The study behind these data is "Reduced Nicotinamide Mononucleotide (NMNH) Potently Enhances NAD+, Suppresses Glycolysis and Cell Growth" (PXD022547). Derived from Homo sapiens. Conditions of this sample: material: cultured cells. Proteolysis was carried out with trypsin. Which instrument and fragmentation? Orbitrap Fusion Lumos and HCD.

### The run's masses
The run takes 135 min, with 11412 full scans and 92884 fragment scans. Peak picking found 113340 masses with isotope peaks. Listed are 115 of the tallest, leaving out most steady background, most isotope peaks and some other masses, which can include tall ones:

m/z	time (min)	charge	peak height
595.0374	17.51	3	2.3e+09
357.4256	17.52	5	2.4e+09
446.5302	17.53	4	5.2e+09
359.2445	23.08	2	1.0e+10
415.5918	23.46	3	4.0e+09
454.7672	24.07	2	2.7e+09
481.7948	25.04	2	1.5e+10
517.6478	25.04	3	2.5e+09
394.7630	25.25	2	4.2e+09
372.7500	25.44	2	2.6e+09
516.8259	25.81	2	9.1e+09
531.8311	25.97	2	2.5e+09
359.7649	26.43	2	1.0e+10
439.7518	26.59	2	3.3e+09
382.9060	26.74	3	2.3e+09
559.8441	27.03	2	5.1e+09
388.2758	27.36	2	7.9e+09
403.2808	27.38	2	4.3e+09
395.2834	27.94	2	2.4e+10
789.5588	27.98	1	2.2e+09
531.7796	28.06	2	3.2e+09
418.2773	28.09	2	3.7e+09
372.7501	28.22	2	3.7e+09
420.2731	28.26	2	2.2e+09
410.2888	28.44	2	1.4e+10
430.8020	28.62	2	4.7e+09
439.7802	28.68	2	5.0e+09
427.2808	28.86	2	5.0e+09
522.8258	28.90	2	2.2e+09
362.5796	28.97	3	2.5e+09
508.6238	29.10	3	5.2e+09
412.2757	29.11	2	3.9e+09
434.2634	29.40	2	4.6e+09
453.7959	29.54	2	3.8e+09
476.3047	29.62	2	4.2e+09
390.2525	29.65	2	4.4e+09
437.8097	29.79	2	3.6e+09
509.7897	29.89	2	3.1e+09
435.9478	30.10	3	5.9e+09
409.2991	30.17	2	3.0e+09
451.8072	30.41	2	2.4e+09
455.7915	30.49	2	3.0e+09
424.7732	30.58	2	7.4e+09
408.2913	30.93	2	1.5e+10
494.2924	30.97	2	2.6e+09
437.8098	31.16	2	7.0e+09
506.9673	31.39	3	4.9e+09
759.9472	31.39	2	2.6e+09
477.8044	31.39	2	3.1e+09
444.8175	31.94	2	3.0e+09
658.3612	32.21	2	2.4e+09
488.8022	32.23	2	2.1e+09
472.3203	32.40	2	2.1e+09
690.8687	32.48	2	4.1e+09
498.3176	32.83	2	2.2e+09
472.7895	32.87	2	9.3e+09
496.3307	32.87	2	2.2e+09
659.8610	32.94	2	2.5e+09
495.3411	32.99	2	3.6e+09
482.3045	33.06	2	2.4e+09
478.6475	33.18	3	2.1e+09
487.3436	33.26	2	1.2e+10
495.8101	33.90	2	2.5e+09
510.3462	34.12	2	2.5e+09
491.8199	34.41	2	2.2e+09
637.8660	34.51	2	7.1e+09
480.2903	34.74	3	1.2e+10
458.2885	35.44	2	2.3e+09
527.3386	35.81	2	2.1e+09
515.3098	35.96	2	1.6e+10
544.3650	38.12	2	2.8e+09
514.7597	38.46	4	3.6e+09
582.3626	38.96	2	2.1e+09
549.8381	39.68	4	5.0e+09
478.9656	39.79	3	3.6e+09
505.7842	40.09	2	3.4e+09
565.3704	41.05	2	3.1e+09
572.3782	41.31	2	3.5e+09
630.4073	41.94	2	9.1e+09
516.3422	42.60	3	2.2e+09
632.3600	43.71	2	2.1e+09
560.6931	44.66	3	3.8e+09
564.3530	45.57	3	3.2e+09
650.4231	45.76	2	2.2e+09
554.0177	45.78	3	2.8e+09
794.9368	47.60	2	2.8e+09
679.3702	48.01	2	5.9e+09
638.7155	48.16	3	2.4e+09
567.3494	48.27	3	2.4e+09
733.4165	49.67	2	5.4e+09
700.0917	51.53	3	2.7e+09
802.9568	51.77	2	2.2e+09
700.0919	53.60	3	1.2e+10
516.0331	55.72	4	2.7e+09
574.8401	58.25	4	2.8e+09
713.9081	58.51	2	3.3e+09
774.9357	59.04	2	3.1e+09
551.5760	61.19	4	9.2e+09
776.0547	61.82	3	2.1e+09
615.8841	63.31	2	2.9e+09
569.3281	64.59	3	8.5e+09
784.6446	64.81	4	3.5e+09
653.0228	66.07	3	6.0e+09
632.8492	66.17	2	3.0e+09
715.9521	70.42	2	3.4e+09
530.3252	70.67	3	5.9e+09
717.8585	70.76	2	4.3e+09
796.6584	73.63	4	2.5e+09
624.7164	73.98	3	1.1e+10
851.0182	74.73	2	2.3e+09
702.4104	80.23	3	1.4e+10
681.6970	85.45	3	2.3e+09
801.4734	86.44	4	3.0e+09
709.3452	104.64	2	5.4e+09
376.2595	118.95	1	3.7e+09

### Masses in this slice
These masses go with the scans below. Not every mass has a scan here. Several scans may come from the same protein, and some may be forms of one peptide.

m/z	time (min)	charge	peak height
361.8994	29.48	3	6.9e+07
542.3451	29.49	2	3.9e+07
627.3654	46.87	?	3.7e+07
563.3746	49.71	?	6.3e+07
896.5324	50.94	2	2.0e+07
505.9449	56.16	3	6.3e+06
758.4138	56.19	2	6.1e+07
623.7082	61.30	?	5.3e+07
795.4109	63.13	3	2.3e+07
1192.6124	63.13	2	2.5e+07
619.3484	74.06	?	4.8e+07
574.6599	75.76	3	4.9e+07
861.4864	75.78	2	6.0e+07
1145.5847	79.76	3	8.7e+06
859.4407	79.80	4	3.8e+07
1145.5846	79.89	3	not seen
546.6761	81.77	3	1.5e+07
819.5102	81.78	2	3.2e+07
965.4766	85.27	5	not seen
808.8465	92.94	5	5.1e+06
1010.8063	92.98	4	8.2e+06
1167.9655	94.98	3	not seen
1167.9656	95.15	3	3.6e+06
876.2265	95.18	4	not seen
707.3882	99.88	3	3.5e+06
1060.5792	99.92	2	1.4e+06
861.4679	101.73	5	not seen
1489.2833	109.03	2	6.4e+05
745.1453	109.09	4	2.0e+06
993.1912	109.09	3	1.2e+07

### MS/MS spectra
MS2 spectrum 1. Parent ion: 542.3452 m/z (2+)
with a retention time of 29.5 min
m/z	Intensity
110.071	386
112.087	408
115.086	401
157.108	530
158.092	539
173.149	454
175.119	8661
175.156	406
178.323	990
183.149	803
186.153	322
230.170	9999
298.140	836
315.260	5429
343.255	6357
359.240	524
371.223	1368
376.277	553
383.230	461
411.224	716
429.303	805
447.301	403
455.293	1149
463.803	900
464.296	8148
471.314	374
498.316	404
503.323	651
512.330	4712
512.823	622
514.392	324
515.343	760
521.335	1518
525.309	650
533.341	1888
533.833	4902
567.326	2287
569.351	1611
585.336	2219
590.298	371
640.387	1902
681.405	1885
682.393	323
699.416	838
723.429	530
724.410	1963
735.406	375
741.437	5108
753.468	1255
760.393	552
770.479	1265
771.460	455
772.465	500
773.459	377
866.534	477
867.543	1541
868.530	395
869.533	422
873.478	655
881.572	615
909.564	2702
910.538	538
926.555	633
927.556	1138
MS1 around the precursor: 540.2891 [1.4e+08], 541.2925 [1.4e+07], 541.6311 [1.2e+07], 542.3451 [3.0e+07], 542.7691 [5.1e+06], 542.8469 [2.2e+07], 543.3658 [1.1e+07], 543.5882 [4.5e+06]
Peak labels: y1 (175.119); y4 (515.343); y6 (741.437); y6^2 (371.223); b1 (343.255); b3 (569.351); b4 (640.387); b5 (753.468); b6 (909.564); b6^2 (455.293); y1-18 (157.108); y1-17 (158.092); y4-17 (498.316); y6-18 (723.429); y6-17 (724.410); a1 (315.260); a6 (881.572); prec-18^2 (533.341); prec-17^2 (533.833); int. PEA (298.140); int. PEAL (411.224); int. PEALR (567.326); imm(R-17) (112.087); cleaved tag (230.170)
Proposed sequence: (tmt)-IPEALRR (65%); (tmt)-IPEAIRR (20%); another sequence or form (15%)

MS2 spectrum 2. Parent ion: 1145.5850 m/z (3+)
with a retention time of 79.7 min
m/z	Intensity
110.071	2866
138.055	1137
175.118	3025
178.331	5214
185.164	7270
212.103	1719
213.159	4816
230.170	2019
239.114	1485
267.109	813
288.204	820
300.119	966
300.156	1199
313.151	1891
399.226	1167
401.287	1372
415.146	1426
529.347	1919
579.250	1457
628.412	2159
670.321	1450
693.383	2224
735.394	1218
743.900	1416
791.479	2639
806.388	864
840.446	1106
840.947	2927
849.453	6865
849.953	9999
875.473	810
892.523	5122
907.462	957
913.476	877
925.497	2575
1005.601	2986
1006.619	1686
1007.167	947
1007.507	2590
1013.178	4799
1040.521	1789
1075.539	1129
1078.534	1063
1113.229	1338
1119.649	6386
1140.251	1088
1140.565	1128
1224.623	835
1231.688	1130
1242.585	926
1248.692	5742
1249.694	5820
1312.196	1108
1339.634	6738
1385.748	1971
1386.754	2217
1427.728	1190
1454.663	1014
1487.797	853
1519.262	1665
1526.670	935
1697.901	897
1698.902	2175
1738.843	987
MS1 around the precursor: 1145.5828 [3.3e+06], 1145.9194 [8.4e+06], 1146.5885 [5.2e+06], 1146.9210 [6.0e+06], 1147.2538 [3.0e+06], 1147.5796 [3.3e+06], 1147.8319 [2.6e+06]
Peak labels: y1 (175.118); y2 (288.204); y3 (401.287); y4 (529.347); y5 (628.412); y6 (791.479); y7 (892.523); y8 (1005.601); y9 (1119.649); y10 (1248.692); y11 (1385.748); y11^2 (693.383); y12^2 (743.900); y14 (1697.901); y14^2 (849.453); b2 (213.159); b4 (399.226); y10-17 (1231.688); y12-17^2 (735.394); y14-18^2 (840.446); y14-17^2 (840.947); a2 (185.164); int. PN (212.103); int. TH (239.114); int. HE (267.109); int. DPS (300.119); int. LAD (300.156); int. PNT (313.151); int. DPSD (415.146); int. PNTHE (579.250); imm(H) (110.071); cleaved tag (230.170); y14^2 M+1 (849.953); y10 M+1 (1249.694); y11 M+1 (1386.754)
Proposed sequence: VLADPSDDTK(tmt)GFFDPNTHENLTYVQLLR (99%)

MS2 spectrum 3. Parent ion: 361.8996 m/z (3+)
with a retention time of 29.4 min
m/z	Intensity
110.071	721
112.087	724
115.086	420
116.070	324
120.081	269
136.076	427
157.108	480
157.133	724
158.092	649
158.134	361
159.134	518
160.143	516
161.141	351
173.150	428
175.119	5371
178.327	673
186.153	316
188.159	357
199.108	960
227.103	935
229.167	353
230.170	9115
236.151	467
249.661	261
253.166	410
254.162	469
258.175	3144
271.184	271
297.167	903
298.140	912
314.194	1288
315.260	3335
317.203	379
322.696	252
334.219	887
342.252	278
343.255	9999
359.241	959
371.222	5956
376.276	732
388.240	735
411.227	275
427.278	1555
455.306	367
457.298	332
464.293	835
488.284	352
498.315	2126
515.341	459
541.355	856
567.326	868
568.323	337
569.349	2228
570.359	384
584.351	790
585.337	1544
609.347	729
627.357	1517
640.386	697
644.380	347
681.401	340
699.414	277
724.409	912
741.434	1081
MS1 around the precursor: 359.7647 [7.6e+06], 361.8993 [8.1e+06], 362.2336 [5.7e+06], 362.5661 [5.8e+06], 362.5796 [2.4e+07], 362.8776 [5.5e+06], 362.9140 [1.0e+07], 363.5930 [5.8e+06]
Peak labels: y1 (175.119); y4 (515.341); y4^2 (258.175); y5 (644.380); y5^2 (322.696); y6 (741.434); y6^2 (371.222); b1 (343.255); b3 (569.349); b4 (640.386); y1-18 (157.108); y1-17 (158.092); y2-17 (314.194); y3-17 (427.278); y4-17 (498.315); y4-17^2 (249.661); y5-17 (627.357); y6-17 (724.409); a1 (315.260); a3 (541.355); int. PE-28 (199.108); int. PE (227.103); int. PEA (298.140); int. PEALR (567.326); imm(R-17) (112.087); cleaved tag (230.170)
Proposed sequence: (tmt)-IPEALRR (75%); (tmt)-IPEAIRR (25%)

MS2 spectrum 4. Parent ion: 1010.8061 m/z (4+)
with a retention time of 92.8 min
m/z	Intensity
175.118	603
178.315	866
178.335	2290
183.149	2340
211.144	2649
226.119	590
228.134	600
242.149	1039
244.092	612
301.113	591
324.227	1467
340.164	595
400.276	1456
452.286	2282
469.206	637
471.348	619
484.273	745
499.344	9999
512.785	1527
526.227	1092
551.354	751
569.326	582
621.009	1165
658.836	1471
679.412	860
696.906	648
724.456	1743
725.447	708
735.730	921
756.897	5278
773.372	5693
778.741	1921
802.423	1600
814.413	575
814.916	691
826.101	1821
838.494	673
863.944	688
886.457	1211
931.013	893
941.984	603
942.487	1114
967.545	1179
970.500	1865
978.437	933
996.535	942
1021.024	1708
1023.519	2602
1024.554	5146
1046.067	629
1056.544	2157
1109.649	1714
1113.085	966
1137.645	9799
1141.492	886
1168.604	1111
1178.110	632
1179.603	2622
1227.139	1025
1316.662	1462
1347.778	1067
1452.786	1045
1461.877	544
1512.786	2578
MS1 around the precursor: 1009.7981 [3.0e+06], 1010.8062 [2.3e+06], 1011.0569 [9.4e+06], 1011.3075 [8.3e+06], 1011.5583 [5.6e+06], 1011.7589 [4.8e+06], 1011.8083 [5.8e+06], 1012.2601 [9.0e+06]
Peak labels: y1 (175.118); y7 (773.372); y8 (886.457); y9 (1023.519); y11 (1179.603); y12 (1316.662); y12^2 (658.836); y14 (1512.786); y14^2 (756.897); y15^2 (814.413); y16^2 (863.944); y18^2 (941.984); y19^2 (970.500); y20^2 (1021.024); y21^2 (1056.544); y22^2 (1113.085); b2 (400.276); b3 (499.344); b5 (724.456); b6 (838.494); b7 (967.545); b8 (1024.554); b9 (1137.645); b11 (1347.778); y23-17^2 (1168.604); a3 (471.348); a9 (1109.649); int. LP-28 (183.149); int. LP (211.144); int. PQ (226.119); int. QV (228.134); int. LQ (242.149); int. NE (244.092); int. NEG (301.113); int. LPL (324.227); int. PQN (340.164); int. PLLQ (452.286); int. PQNE (469.206); int. PQNEG (526.227); int. PLLQV (551.354); int. PLLQVQ (679.412); y15^2 M+1 (814.916); y18^2 M+1 (942.487)
Proposed sequence: (tmt)-GLVPQNEGLPLLQVQLATGGVVDPVHGVHLPQAAAC(cam)R (99%)

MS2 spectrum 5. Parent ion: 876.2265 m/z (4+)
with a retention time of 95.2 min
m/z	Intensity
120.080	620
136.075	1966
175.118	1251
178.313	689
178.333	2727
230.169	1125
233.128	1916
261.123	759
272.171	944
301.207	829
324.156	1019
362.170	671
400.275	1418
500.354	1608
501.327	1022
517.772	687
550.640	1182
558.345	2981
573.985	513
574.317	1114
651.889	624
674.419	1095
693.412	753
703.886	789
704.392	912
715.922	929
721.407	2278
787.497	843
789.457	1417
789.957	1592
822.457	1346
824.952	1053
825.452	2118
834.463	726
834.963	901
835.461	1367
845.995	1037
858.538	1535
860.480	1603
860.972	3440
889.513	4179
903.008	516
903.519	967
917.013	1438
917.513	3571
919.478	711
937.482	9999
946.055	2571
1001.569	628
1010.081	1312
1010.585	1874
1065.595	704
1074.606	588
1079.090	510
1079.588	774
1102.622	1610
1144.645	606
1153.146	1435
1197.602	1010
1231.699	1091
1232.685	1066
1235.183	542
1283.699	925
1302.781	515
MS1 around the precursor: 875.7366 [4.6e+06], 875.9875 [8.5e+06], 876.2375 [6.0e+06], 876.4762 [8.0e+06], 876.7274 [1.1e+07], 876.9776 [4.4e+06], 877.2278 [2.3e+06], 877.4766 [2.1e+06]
Peak labels: y1 (175.118); y4 (500.354); y9 (1302.781); y9^2 (651.889); y10^2 (715.922); y11^2 (789.457); y12^2 (845.995); y13^2 (889.513); y14^2 (946.055); y15^2 (1010.081); y17^2 (1102.622); y18^2 (1153.146); b1 (301.207); b2 (400.275); b3 (501.327); b4 (558.345); b5 (721.407); b6 (822.457); b7 (937.482); b9 (1197.602); y15-17^2 (1001.569); y16-17^2 (1065.595); y18-17^2 (1144.645); b7-18 (919.478); a5 (693.412); int. PY-28 (233.128); int. PY (261.123); int. PYT (362.170); imm(F) (120.080); imm(Y) (136.075); cleaved tag (230.169); y11^2 M+1 (789.957); y15^2 M+1 (1010.585)
Proposed sequence: (tmt)-AVTGYTDPYTGQQISLFQAMQK(tmt)DLIVR (99%)

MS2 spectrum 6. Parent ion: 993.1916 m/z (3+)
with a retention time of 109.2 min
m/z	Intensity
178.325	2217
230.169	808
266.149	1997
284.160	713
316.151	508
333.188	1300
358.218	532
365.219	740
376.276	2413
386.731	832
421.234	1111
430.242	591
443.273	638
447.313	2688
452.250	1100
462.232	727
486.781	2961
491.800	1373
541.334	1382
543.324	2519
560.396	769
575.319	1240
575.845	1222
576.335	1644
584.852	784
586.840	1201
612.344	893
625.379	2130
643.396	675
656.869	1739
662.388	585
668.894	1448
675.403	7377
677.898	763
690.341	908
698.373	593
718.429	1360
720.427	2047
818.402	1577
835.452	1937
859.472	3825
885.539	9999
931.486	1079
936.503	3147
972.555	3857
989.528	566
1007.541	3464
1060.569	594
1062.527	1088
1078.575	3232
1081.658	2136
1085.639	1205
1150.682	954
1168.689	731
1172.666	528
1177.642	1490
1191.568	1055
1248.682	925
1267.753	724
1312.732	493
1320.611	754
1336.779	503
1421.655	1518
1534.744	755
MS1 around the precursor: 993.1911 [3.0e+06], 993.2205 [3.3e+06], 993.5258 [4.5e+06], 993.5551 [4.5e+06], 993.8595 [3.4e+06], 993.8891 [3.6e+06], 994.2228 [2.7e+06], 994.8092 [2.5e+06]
Peak labels: y3 (333.188); y4 (462.232); y5 (575.319); y6 (690.341); y7 (818.402); y8 (931.486); y9 (1062.527); y10 (1191.568); y11 (1320.611); y12 (1421.655); y13 (1534.744); b4 (643.396); b6 (859.472); b7 (972.555); b8 (1085.639); b9 (1172.666); b11-18 (1312.732); cleaved tag (230.169)
Proposed sequence: (tmt)-QITASELLSSAIITEEMLQDLETGR (99%)
Probably mixed in: (tmt)-AQFVPLPVSVSVEFAVAATDC(cam)IAK(tmt) [z=3] - y1 (376.276); y2 (447.313); y3 (560.396); b3 (576.335); b4 (675.403); y4 (720.427); y5 (835.452); b6 (885.539); y6 (936.503); y7 (1007.541); y8 (1078.575); b8 (1081.658); b9 (1168.689); y9 (1177.642); y10 (1248.682); b10 (1267.753)

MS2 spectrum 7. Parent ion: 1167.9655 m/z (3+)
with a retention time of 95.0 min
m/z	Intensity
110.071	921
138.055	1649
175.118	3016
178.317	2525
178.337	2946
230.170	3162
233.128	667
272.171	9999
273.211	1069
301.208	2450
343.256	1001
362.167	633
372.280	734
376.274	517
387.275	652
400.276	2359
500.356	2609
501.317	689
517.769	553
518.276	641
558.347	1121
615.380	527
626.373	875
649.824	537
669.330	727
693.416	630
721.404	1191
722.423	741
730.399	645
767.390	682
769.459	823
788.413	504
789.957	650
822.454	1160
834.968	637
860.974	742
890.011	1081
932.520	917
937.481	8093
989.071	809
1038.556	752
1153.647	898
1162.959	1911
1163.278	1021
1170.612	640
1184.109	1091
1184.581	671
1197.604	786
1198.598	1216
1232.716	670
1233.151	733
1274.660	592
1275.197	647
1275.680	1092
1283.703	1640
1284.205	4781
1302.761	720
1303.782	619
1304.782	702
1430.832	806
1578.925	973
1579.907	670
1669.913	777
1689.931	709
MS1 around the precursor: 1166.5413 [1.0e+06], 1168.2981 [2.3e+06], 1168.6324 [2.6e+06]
Same neutral mass as scan 5, at another charge and at about the same time. Recurring here: scan 5's b4, b5, b6, b7, b9, y1, y4 and y9.
Peak labels: y1 (175.118); y3 (387.275); y4 (500.356); y5 (615.380); y9 (1302.761); y10 (1430.832); b1 (301.208); b2 (400.276); b3 (501.317); b4 (558.347); b5 (721.404); b6 (822.454); b7 (937.481); b9 (1197.604); a1 (273.211); a2 (372.280); a5 (693.416); cleaved tag (230.170)
Proposed sequence: (tmt)-AVTGYTDPYTGQQISLFQAMQK(tmt)DLIVR (99%)

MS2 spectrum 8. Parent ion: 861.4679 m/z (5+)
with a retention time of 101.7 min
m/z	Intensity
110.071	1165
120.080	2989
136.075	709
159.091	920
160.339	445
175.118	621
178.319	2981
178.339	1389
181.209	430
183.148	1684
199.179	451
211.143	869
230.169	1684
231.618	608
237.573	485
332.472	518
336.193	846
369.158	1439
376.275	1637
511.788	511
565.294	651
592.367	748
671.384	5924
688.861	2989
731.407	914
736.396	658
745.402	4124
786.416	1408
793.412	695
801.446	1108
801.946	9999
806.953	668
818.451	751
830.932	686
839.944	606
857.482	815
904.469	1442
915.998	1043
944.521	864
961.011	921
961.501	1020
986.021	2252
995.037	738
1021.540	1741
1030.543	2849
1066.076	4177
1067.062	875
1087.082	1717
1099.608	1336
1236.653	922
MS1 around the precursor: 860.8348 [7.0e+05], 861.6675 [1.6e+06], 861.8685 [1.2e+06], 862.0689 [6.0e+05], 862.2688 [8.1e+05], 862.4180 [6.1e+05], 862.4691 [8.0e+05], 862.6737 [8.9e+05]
Peak labels: y1 (175.118); y6 (671.384); y6^2 (336.193); y7 (786.416); y10 (1099.608); y11 (1236.653); y16^2 (839.944); y17^2 (904.469); y18^2 (961.011); y20^2 (1066.076); b3 (592.367); b10^2 (688.861); b11^2 (745.402); b12^2 (801.946); b14^2 (915.998); b15^2 (944.521); b16^2 (995.037); b17^2 (1030.543); b18^2 (1087.082); y14-18^2 (731.407); y16-18^2 (830.932); b11-18^2 (736.396); b16-18^2 (986.021); b17-18^2 (1021.540); int. LP-28 (183.148); int. LP (211.143); imm(H) (110.071); imm(F) (120.080); cleaved tag (230.169)
Proposed sequence: (tmt)-KSFFQAATEHLLPMGTALPLLEAQAATHTLVDPITGQR (70%); K(tmt)SFFQAATEHLLPMGTALPLLEAQAATHTLVDPITGQR (20%)

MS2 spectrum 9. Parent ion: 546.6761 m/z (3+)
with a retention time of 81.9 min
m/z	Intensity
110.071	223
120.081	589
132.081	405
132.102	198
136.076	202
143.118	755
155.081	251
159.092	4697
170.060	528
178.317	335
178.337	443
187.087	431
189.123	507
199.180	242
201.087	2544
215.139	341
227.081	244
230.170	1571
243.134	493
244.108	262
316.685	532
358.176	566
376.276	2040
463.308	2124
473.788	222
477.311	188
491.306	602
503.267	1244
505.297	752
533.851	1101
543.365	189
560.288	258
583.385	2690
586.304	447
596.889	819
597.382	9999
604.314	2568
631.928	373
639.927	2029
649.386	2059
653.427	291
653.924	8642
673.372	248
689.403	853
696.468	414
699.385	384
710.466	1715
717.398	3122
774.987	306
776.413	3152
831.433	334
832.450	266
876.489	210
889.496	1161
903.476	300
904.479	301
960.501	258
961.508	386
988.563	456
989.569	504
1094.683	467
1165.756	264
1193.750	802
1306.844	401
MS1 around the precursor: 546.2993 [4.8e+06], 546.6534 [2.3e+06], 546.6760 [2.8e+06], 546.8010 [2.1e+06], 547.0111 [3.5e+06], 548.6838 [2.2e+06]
Peak labels: b8^2 (491.306); b9 (1094.683); b10 (1193.750); b10^2 (597.382); b11 (1306.844); b11^2 (653.924); b12^2 (710.466); b13^2 (774.987); y2-18 (201.087); a10 (1165.756); cleaved tag (230.170)
Proposed sequence: (tmt)-GVLRPGTALVLLEA (70%); another sequence or form (30%)

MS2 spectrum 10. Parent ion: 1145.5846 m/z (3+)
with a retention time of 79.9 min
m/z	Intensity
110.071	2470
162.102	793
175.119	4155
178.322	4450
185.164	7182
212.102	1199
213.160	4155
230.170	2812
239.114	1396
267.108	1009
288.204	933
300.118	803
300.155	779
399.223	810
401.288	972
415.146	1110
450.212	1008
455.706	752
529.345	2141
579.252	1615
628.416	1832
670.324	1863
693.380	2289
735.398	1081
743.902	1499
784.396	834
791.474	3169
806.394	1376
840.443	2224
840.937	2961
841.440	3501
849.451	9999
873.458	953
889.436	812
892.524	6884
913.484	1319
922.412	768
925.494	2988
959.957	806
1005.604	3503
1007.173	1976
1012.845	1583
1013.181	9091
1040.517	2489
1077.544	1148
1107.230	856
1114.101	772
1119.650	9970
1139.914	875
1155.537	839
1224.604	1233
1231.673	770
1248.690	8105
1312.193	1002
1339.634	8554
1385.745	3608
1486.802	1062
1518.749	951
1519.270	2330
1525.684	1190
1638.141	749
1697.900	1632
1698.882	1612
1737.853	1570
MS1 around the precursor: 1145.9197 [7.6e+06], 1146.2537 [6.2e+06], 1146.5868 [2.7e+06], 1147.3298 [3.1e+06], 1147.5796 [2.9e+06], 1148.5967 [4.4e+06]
The same precursor as scan 2 and at about the same time. Recurring here: that scan's y8, y9, y10, y11, y11^2, y12^2, y14 and y14^2.
Peak labels: y1 (175.119); y2 (288.204); y3 (401.288); y4 (529.345); y5 (628.416); y6 (791.474); y7 (892.524); y8 (1005.604); y9 (1119.650); y10 (1248.690); y11 (1385.745); y11^2 (693.380); y12 (1486.802); y12^2 (743.902); y14 (1697.900); y14^2 (849.451); y24^2 (1518.749); b2 (213.160); b4 (399.223); b14 (1737.853); y10-17 (1231.673); y12-17^2 (735.398); y14-18^2 (840.443); y14-17^2 (840.937); a2 (185.164); prec-17^3 (1139.914); int. PN (212.102); int. TH (239.114); int. HE (267.108); int. DPS (300.118); int. LAD (300.155); int. DPSD (415.146); int. PNTH (450.212); int. PNTHE (579.252); imm(H) (110.071); cleaved tag (230.170); y14-17^2 M+1 (841.440)
Proposed sequence: VLADPSDDTK(tmt)GFFDPNTHENLTYVQLLR (99%)

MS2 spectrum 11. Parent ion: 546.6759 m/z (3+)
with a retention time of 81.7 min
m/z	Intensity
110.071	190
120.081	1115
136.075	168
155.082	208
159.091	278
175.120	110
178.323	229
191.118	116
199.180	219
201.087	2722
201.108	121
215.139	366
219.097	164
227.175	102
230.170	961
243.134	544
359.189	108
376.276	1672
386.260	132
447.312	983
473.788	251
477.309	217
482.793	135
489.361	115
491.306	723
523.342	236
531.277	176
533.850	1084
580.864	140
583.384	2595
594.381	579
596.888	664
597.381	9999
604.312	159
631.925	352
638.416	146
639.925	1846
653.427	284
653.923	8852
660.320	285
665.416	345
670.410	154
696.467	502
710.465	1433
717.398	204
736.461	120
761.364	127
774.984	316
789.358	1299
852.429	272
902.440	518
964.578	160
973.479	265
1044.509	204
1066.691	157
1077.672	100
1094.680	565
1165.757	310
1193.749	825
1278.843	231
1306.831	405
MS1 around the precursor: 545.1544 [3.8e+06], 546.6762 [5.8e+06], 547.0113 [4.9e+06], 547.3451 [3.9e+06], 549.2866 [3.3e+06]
Peak labels: y2 (219.097); b2 (386.260); b8^2 (491.306); b9 (1094.680); b10 (1193.749); b10^2 (597.381); b11 (1306.831); b11^2 (653.923); b12^2 (710.465); b13^2 (774.984); y2-18 (201.087); b4-17 (638.416); b8-17 (964.578); b8-17^2 (482.793); b9-17 (1077.672); a9 (1066.691); a10 (1165.757); a11 (1278.843); int. PG (155.082); int. LL-28 (199.180); int. LE-28 (215.139); int. LL (227.175); int. LE (243.134); cleaved tag (230.170)
Proposed sequence: (tmt)-GVLRPGTALVLLEA (99%)

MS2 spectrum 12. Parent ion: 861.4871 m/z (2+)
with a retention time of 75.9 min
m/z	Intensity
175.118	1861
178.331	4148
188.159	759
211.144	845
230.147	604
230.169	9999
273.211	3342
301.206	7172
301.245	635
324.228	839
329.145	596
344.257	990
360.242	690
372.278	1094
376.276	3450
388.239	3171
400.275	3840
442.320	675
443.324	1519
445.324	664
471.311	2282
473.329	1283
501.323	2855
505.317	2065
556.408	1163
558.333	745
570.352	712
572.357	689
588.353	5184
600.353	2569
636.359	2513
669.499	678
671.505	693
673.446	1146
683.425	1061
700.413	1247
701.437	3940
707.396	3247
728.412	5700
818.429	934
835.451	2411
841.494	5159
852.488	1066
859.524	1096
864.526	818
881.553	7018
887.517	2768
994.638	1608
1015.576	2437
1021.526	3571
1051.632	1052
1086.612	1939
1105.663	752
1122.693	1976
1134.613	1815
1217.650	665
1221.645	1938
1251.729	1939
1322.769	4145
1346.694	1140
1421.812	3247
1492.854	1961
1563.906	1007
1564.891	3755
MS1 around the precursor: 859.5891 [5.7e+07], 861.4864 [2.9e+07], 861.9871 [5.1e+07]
Peak labels: y1 (376.276); y2 (505.317); y3 (636.359); y4 (707.396); y5 (835.451); y6 (1021.526); y7 (1134.613); y8 (1221.645); b1 (301.206); b2 (388.239); b3 (501.323); b4 (588.353); b5 (701.437); b6 (887.517); b7 (1015.576); b8 (1086.612); b9 (1217.650); b10 (1346.694); y5-17 (818.429); b5-18 (683.425); a1 (273.211); a2 (360.242); a3 (473.329); a5 (673.446); a6 (859.524); cleaved tag (230.169)
Proposed sequence: (tmt)-ASLSLWQAMEK(tmt) (99%)
Probably mixed in: (tmt)-AVAEQIPLLVQGVR [z=2] - y1 (175.118); b2 (400.275); b3 (471.311); y5 (558.333); b4 (600.353); b5 (728.412); b6 (841.494); y8 (881.553); y9 (994.638); b8 (1051.632); y10 (1122.693); y12 (1322.769)

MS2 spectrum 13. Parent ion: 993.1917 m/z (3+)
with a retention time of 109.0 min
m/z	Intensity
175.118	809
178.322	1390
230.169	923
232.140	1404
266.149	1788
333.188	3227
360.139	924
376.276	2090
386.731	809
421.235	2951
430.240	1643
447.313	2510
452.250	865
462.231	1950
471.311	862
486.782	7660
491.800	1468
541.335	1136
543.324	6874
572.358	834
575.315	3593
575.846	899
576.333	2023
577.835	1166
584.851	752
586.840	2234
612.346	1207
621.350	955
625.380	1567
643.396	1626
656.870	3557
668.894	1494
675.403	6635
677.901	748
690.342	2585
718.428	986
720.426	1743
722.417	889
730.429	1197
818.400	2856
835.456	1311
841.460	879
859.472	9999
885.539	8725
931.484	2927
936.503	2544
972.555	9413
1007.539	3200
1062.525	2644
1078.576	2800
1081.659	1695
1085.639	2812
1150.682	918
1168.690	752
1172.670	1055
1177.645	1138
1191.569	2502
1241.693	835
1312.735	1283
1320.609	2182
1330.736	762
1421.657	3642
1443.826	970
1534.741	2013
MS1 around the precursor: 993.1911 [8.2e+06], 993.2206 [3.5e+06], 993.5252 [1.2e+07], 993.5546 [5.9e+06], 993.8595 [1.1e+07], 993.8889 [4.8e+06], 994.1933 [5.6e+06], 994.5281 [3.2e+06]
Same precursor as scan 6 and at about the same time. The peaks in common include that scan's y6, y7, y8, y9, y10, y11, y12 and y13.
Peak labels: y1 (175.118); y2 (232.140); y3 (333.188); y4 (462.231); y5 (575.315); y6 (690.342); y7 (818.400); y8 (931.484); y9 (1062.525); y10 (1191.569); y11 (1320.609); y12 (1421.657); y13 (1534.741); b2 (471.311); b3 (572.358); b4 (643.396); b5 (730.429); b6 (859.472); b7 (972.555); b8 (1085.639); b9 (1172.670); b11 (1330.736); b12 (1443.826); b6-18 (841.460); b10-18 (1241.693); b11-18 (1312.735); int. TEE (360.139); cleaved tag (230.169)
Proposed sequence: (tmt)-QITASELLSSAIITEEMLQDLETGR (99%)
Probably mixed in: (tmt)-AQFVPLPVSVSVEFAVAATDC(cam)IAK(tmt) [z=3] - y1 (376.276); y2 (447.313); b3 (576.333); b4 (675.403); y4 (720.426); y5 (835.456); b6 (885.539); y6 (936.503); y7 (1007.539); y8 (1078.576); b8 (1081.659); b9 (1168.690); y9 (1177.645)

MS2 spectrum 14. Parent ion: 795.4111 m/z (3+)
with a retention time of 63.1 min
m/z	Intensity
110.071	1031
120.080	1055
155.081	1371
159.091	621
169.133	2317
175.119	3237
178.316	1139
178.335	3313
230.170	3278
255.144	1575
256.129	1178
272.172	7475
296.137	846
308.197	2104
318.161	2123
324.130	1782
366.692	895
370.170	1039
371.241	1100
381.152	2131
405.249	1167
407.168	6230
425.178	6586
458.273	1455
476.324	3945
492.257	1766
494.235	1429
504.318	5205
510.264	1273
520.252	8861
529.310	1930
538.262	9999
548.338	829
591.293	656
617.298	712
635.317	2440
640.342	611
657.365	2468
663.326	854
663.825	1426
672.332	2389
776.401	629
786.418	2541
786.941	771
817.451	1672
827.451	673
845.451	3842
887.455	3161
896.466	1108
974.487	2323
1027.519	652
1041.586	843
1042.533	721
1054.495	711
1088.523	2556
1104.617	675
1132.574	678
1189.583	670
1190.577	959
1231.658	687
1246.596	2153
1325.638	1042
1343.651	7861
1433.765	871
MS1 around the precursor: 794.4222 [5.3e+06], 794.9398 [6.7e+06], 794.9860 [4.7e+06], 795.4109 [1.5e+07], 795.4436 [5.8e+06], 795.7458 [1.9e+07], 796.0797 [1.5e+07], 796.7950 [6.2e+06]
Peak labels: y1 (175.119); y2 (272.172); y3 (371.241); y4 (458.273); y5 (529.310); y6 (657.365); y7 (786.418); y8 (887.455); y9 (974.487); y10 (1088.523); y11 (1189.583); y12 (1246.596); y13 (1343.651); y13^2 (672.332); b3 (324.130); b4 (425.178); b5 (538.262); b6 (635.317); b6^2 (318.161); b7^2 (366.692); b8 (845.451); b10 (1041.586); y2-17 (255.144); y6-17 (640.342); y13-18 (1325.638); y13-18^2 (663.326); y13-17^2 (663.825); b4-18 (407.168); b5-18 (520.252); b6-18 (617.298); b8-18 (827.451); a3 (296.137); a5 (510.264); int. PG (155.081); int. PGT (256.129); int. LPP (308.197); int. PGTN (370.170); int. PPLP (405.249); int. PPLPV (504.318); imm(H) (110.071); y11 M+1 (1190.577)
Proposed sequence: (ac)-SGHTLPPLPVPGTNSTEQASVPR (99%)

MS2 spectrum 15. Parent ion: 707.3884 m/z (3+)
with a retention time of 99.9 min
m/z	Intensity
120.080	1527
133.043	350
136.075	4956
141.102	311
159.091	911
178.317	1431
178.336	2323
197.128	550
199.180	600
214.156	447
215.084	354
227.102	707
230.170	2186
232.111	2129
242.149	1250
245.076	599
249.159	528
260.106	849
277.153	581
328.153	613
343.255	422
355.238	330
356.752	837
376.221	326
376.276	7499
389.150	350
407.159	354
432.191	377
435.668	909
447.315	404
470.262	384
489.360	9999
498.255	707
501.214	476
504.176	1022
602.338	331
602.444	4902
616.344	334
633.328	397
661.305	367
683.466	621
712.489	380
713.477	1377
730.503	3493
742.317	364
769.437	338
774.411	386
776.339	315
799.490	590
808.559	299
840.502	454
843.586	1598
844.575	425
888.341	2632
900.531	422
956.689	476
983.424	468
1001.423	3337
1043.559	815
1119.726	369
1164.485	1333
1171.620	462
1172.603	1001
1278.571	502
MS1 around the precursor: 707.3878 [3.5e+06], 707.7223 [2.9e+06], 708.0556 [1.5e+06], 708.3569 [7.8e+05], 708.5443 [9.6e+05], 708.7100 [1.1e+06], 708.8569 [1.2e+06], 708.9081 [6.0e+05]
Peak labels: y1 (376.276); y2 (489.360); y3 (602.444); y4 (730.503); y5 (843.586); y7 (1119.726); b2 (260.106); b3 (389.150); b4 (504.176); b8 (888.341); b9 (1001.423); b10 (1164.485); y4-18 (712.489); y4-17 (713.477); a1 (133.043); a2 (232.111); int. LQ-28 (214.156); int. PE (227.102); int. LQ (242.149); int. ED (245.076); int. LY-28 (249.159); int. LY (277.153); int. PET (328.153); int. PETGL (498.255); imm(Y) (136.075); cleaved tag (230.170)
Proposed sequence: C(cam)VEDPETGLYLLQIIK(tmt) (99%)

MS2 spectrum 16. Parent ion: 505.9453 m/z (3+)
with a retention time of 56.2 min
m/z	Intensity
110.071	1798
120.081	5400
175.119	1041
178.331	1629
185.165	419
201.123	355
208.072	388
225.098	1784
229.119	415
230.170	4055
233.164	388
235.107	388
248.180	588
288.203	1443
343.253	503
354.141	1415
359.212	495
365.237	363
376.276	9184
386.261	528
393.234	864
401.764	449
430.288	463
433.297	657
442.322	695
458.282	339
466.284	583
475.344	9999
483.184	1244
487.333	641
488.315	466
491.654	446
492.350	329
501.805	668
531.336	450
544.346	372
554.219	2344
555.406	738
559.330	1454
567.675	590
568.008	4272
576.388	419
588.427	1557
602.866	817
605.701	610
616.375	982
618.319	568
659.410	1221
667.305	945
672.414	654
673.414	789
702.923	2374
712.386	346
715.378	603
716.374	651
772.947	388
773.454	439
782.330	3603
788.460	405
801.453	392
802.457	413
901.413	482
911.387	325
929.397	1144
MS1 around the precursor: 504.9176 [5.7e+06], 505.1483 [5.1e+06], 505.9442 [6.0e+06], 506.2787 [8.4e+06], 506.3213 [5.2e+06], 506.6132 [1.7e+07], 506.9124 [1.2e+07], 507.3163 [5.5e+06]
Peak labels: y1 (175.119); y2 (288.203); y6 (618.319); y7 (715.378); b1 (343.253); b2 (430.288); b3 (559.330); b4 (672.414); b5 (801.453); a3 (531.336); cleaved tag (230.170)
Proposed sequence: (tmt)-LSELEPGTGDLR (90%)

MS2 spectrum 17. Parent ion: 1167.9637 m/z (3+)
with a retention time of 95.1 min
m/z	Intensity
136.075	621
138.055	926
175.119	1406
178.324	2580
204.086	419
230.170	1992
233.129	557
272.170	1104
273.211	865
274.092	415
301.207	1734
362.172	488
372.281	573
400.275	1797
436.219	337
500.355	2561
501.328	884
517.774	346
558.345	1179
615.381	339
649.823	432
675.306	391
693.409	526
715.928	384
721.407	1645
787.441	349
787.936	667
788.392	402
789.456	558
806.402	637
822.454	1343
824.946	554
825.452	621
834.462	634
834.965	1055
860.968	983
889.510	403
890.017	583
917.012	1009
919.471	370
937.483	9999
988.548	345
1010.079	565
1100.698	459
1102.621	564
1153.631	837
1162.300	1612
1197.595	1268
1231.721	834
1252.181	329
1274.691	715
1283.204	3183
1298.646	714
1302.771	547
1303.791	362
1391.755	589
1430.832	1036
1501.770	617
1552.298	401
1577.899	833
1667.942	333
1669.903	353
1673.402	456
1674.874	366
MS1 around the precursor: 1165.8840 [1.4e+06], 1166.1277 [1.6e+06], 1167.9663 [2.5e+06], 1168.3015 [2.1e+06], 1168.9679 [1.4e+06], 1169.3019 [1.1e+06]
The same precursor as scan 7 and at about the same time. Shared peaks include that scan's b6, b7, b9, y1, y4, y5, y9 and y10.
Peak labels: y1 (175.119); y4 (500.355); y5 (615.381); y7 (1100.698); y9 (1302.771); y10 (1430.832); y11 (1577.899); y11^2 (789.456); y13^2 (889.510); y15^2 (1010.079); y17^2 (1102.621); y20^2 (1283.204); b1 (301.207); b2 (400.275); b3 (501.328); b4 (558.345); b5 (721.407); b6 (822.454); b7 (937.483); b9 (1197.595); b10 (1298.646); b23^2 (1501.770); y20-17^2 (1274.691); b7-18 (919.471); a1 (273.211); a2 (372.281); a5 (693.409); int. PYT (362.172); int. PYTGQQ (675.306); imm(Y) (136.075); cleaved tag (230.170); y13^2 M+1 (890.017)
Proposed sequence: (tmt)-AVTGYTDPYTGQQISLFQAMQK(tmt)DLIVR (99%)

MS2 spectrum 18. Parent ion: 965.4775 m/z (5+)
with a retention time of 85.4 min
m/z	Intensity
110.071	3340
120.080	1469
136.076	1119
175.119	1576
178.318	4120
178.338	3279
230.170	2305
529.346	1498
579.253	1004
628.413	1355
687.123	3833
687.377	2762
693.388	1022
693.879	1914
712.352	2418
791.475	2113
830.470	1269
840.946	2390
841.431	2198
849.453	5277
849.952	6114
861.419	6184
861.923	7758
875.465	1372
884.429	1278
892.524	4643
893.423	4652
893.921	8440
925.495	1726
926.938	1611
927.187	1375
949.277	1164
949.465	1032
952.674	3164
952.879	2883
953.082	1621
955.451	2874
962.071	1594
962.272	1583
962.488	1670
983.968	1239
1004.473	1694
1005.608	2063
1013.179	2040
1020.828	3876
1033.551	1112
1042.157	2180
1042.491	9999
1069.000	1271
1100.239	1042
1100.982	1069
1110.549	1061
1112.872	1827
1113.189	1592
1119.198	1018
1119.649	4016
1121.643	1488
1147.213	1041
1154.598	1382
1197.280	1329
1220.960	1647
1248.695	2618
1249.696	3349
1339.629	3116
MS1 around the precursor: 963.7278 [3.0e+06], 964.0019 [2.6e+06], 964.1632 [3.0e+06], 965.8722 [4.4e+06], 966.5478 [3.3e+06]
Peak labels: y1 (175.119); y4 (529.346); y5 (628.413); y6 (791.475); y7 (892.524); y8 (1005.608); y9 (1119.649); y10 (1248.695); y11^2 (693.388); y14^2 (849.453); b4 (712.352); b13^2 (893.423); b23^3 (1042.157); y14-17^2 (840.946); int. PNTHE (579.253); imm(H) (110.071); imm(F) (120.080); imm(Y) (136.076); cleaved tag (230.170); y14^2 M+1 (849.952); b13^2 M+1 (893.921); b23^3 M+1 (1042.491); y10 M+1 (1249.696)
Proposed sequence: (tmt)-GYFDEEM(ox)NRVLADPSDDTK(tmt)GFFDPNTHENLTYVQLLR via the M+2 peak (85%); another sequence or form (15%)

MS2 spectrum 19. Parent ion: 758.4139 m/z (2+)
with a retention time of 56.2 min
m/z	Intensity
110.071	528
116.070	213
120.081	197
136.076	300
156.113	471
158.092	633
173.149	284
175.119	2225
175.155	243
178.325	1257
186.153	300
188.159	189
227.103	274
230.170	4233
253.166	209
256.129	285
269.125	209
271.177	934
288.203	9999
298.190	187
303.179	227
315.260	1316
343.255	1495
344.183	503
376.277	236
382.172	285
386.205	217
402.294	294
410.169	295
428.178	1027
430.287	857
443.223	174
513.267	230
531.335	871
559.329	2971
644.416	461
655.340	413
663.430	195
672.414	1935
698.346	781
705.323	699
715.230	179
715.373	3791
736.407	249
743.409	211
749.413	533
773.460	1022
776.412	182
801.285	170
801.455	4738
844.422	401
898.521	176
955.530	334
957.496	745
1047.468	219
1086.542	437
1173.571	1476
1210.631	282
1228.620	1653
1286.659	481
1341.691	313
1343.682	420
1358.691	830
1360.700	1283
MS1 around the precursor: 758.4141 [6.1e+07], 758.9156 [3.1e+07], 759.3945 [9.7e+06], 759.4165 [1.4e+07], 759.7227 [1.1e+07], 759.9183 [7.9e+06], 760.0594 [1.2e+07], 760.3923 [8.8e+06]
Same neutral mass as scan 16, in a different charge state and at about the same time. Recurring here: that scan's b1, b2, b3, b4, b5, y1, y2 and y7.
Peak labels: y1 (175.119); y2 (288.203); y7 (715.373); y8 (844.422); y9 (957.496); y10 (1086.542); y11 (1173.571); b1 (343.255); b2 (430.287); b3 (559.329); b4 (672.414); b5 (801.455); b7 (955.530); b10 (1228.620); y1-17 (158.092); y2-17 (271.177); y3-17 (386.205); y4-17 (443.223); y7-17 (698.346); a1 (315.260); a2 (402.294); a3 (531.335); a4 (644.416); a5 (773.460); prec-18^2 (749.413); int. EP (227.103); int. PGT (256.129); int. PGTGD (428.178); cleaved tag (230.170)
Proposed sequence: (tmt)-LSELEPGTGDLR (99%)

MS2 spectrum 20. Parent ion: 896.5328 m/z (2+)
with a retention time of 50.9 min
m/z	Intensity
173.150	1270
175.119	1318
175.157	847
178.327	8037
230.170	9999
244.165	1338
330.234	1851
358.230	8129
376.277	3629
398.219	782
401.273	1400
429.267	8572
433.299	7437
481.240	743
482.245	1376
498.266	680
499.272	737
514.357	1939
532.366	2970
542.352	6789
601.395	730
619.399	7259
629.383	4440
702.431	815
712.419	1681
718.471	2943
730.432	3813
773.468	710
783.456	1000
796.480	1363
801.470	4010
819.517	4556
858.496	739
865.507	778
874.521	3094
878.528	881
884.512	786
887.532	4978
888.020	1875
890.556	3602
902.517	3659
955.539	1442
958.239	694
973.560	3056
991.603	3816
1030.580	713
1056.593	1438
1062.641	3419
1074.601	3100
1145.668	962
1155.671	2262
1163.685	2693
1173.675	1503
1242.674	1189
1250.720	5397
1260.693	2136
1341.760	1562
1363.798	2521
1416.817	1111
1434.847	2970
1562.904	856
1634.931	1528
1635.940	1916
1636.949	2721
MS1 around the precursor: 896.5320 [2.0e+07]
Peak labels: y1 (376.277); y2 (433.299); y3 (532.366); y4 (619.399); y5 (718.471); y6 (819.517); y7 (890.556); y8 (991.603); y9 (1062.641); y10 (1163.685); y11 (1250.720); y12 (1363.798); y13 (1434.847); b1 (358.230); b2 (429.267); b3 (542.352); b4 (629.383); b5 (730.432); b6 (801.470); b7 (902.517); b8 (973.560); b9 (1074.601); b10 (1173.675); b11 (1260.693); y4-18 (601.395); y10-18 (1145.668); b5-18 (712.419); b6-18 (783.456); b7-18 (884.512); b8-18 (955.539); b9-18 (1056.593); b10-18 (1155.671); b12-18 (1341.760); a1 (330.234); a2 (401.273); a3 (514.357); a7 (874.521); prec-18^2 (887.532); prec-17^2 (888.020); cleaved tag (230.170)
Proposed sequence: (tmt)-QALSTATATVSVGK(tmt) (99%)

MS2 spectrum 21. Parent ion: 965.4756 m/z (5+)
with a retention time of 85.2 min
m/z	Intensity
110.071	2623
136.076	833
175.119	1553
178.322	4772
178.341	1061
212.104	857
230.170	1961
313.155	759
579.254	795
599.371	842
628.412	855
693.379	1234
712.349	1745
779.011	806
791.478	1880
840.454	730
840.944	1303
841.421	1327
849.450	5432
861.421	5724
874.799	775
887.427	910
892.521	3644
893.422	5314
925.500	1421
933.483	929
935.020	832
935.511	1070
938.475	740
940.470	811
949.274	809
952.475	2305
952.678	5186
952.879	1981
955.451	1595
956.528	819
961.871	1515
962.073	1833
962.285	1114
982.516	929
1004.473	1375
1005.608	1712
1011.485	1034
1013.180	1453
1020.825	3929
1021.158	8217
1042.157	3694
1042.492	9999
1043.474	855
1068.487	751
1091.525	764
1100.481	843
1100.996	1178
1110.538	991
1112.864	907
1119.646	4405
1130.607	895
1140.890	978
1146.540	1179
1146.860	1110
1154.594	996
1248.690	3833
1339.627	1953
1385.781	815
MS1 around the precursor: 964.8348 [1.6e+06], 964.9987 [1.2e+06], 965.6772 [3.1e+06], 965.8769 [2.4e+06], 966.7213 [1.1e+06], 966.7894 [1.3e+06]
Peak labels: y1 (175.119); y5 (628.412); y6 (791.478); y7 (892.521); y8 (1005.608); y9 (1119.646); y10 (1248.690); y11^2 (693.379); y14^2 (849.450); y20^3 (874.799); b4 (712.349); b13^2 (893.422); b17^2 (1100.481); b23^3 (1042.157); y14-18^2 (840.454); y14-17^2 (840.944); int. PNTHE (579.254); imm(H) (110.071); imm(Y) (136.076); cleaved tag (230.170); b23^3 M+1 (1042.492)
Proposed sequence: (tmt)-GYFDEEM(ox)NRVLADPSDDTK(tmt)GFFDPNTHENLTYVQLLR via the M+2 peak (90%)

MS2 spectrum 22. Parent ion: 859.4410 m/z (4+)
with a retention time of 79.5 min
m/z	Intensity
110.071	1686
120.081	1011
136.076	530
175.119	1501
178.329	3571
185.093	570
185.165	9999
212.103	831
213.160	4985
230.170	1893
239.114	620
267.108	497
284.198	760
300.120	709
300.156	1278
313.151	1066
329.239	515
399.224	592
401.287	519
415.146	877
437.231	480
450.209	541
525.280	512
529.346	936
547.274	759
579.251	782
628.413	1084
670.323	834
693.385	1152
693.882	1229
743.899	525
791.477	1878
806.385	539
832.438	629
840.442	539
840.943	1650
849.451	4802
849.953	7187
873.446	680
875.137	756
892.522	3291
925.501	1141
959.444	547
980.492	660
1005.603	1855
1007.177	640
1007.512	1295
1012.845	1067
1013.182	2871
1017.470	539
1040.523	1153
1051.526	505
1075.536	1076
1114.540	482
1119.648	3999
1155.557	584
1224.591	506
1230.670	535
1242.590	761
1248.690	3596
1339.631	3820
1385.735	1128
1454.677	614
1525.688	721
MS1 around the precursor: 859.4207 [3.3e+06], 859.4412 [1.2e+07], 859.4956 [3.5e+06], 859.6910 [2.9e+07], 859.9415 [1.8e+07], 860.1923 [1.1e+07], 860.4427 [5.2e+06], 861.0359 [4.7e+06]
Same neutral mass as scan 2, at another charge and at about the same time. The peaks in common include scan 2's y7, y8, y9, y10, y11, y11^2, y12^2 and y14^2.
Peak labels: y1 (175.119); y3 (401.287); y4 (529.346); y5 (628.413); y6 (791.477); y7 (892.522); y8 (1005.603); y9 (1119.648); y10 (1248.690); y11 (1385.735); y11^2 (693.385); y12^2 (743.899); y14^2 (849.451); y16^2 (980.492); y24^3 (1012.845); b2 (213.160); b3 (284.198); b4 (399.224); y10-18 (1230.670); y14-18^2 (840.442); y14-17^2 (840.943); a2 (185.165); int. PS (185.093); int. PN (212.103); int. TH (239.114); int. HE (267.108); int. DPS (300.120); int. LAD (300.156); int. PNT (313.151); int. DPSD (415.146); int. PNTH (450.209); int. PNTHE (579.251); int. PSDDTK(tmt) (873.446); imm(H) (110.071); imm(F) (120.081); imm(Y) (136.076); cleaved tag (230.170); y11^2 M+1 (693.882); y14^2 M+1 (849.953); y24^3 M+1 (1013.182)
Proposed sequence: VLADPSDDTK(tmt)GFFDPNTHENLTYVQLLR (99%)

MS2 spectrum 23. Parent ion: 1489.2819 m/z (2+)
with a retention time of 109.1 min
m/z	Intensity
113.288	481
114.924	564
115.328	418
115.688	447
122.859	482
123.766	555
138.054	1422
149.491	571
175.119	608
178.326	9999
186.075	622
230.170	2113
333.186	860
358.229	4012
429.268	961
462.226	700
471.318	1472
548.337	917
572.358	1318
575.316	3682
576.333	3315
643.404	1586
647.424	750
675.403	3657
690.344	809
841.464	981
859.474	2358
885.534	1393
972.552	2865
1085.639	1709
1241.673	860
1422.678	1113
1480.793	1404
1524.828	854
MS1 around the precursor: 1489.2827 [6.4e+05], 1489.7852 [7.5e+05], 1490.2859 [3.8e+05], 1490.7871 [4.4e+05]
Same neutral mass as scan 6, in a different charge state and at about the same time. Shared peaks include that scan's b4, b6, b7, b8, y3, y4, y5 and y6.
Peak labels: y1 (175.119); y3 (333.186); y4 (462.226); y5 (575.316); y6 (690.344); b1 (358.229); b2 (471.318); b3 (572.358); b4 (643.404); b6 (859.474); b7 (972.552); b8 (1085.639); b6-18 (841.464); b10-18 (1241.673); prec-17^2 (1480.793); cleaved tag (230.170)
Proposed sequence: (tmt)-QITASELLSSAIITEEMLQDLETGR (99%)

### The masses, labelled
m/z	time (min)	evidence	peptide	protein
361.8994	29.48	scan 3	(tmt)-IPEALRR (I or L uncertain)	EPPK1 (or a close relative)
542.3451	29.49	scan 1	(tmt)-IPEALRR (I or L uncertain)	EPPK1 (or a close relative)
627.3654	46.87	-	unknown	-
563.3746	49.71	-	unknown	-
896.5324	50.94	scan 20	(tmt)-QALSTATATVSVGK(tmt)	EPPK1
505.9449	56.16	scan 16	(tmt)-LSELEPGTGDLR	EPPK1
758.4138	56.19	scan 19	(tmt)-LSELEPGTGDLR	EPPK1
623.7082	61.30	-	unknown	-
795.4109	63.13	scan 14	(ac)-SGHTLPPLPVPGTNSTEQASVPR	EPPK1
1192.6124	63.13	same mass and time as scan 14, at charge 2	(ac)-SGHTLPPLPVPGTNSTEQASVPR	EPPK1
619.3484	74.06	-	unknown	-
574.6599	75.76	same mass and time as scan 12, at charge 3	(tmt)-ASLSLWQAMEK(tmt)	EPPK1
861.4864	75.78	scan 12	(tmt)-ASLSLWQAMEK(tmt)	EPPK1
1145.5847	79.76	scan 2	VLADPSDDTK(tmt)GFFDPNTHENLTYVQLLR	EPPK1
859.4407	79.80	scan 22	VLADPSDDTK(tmt)GFFDPNTHENLTYVQLLR	EPPK1
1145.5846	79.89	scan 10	VLADPSDDTK(tmt)GFFDPNTHENLTYVQLLR	EPPK1
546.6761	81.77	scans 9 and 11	(tmt)-GVLRPGTALVLLEA	EPPK1
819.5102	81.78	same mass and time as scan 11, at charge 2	(tmt)-GVLRPGTALVLLEA	EPPK1
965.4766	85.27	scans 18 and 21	(tmt)-GYFDEEM(ox)NRVLADPSDDTK(tmt)GFFDPNTHENLTYVQLLR via the M+2 peak	EPPK1
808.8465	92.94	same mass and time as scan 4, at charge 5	(tmt)-GLVPQNEGLPLLQVQLATGGVVDPVHGVHLPQAAAC(cam)R	EPPK1
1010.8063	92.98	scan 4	(tmt)-GLVPQNEGLPLLQVQLATGGVVDPVHGVHLPQAAAC(cam)R	EPPK1
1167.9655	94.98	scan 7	(tmt)-AVTGYTDPYTGQQISLFQAMQK(tmt)DLIVR	EPPK1
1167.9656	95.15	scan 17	(tmt)-AVTGYTDPYTGQQISLFQAMQK(tmt)DLIVR	EPPK1
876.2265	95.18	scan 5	(tmt)-AVTGYTDPYTGQQISLFQAMQK(tmt)DLIVR	EPPK1
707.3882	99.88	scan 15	C(cam)VEDPETGLYLLQIIK(tmt)	EPPK1
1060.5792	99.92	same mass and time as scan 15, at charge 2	C(cam)VEDPETGLYLLQIIK(tmt)	EPPK1
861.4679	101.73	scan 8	(tmt)-KSFFQAATEHLLPMGTALPLLEAQAATHTLVDPITGQR (site uncertain)	EPPK1
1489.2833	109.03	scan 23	(tmt)-QITASELLSSAIITEEMLQDLETGR	EPPK1
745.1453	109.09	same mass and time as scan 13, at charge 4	(tmt)-QITASELLSSAIITEEMLQDLETGR	EPPK1
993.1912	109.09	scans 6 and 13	(tmt)-QITASELLSSAIITEEMLQDLETGR	EPPK1

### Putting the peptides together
- Scans 1, 2, 3, 4, 5, 6, 7, 8, 10, 11, 12, 13, 14, 15, 16, 17, 18, 19, 20, 21, 22 and 23: 13 peptides of Epiplakin (EPPK1, P58107). These scans cover residues 2-24, 188-199, 299-336, 489-502, 1334-1381, 1587-1593, 1648-1674, 1746-1761, 2180-2204, 2252-2265 and 2366-2402 of its 5088 residues. 1 of the peptides could also come from a close relative. Scan 9 may belong here too.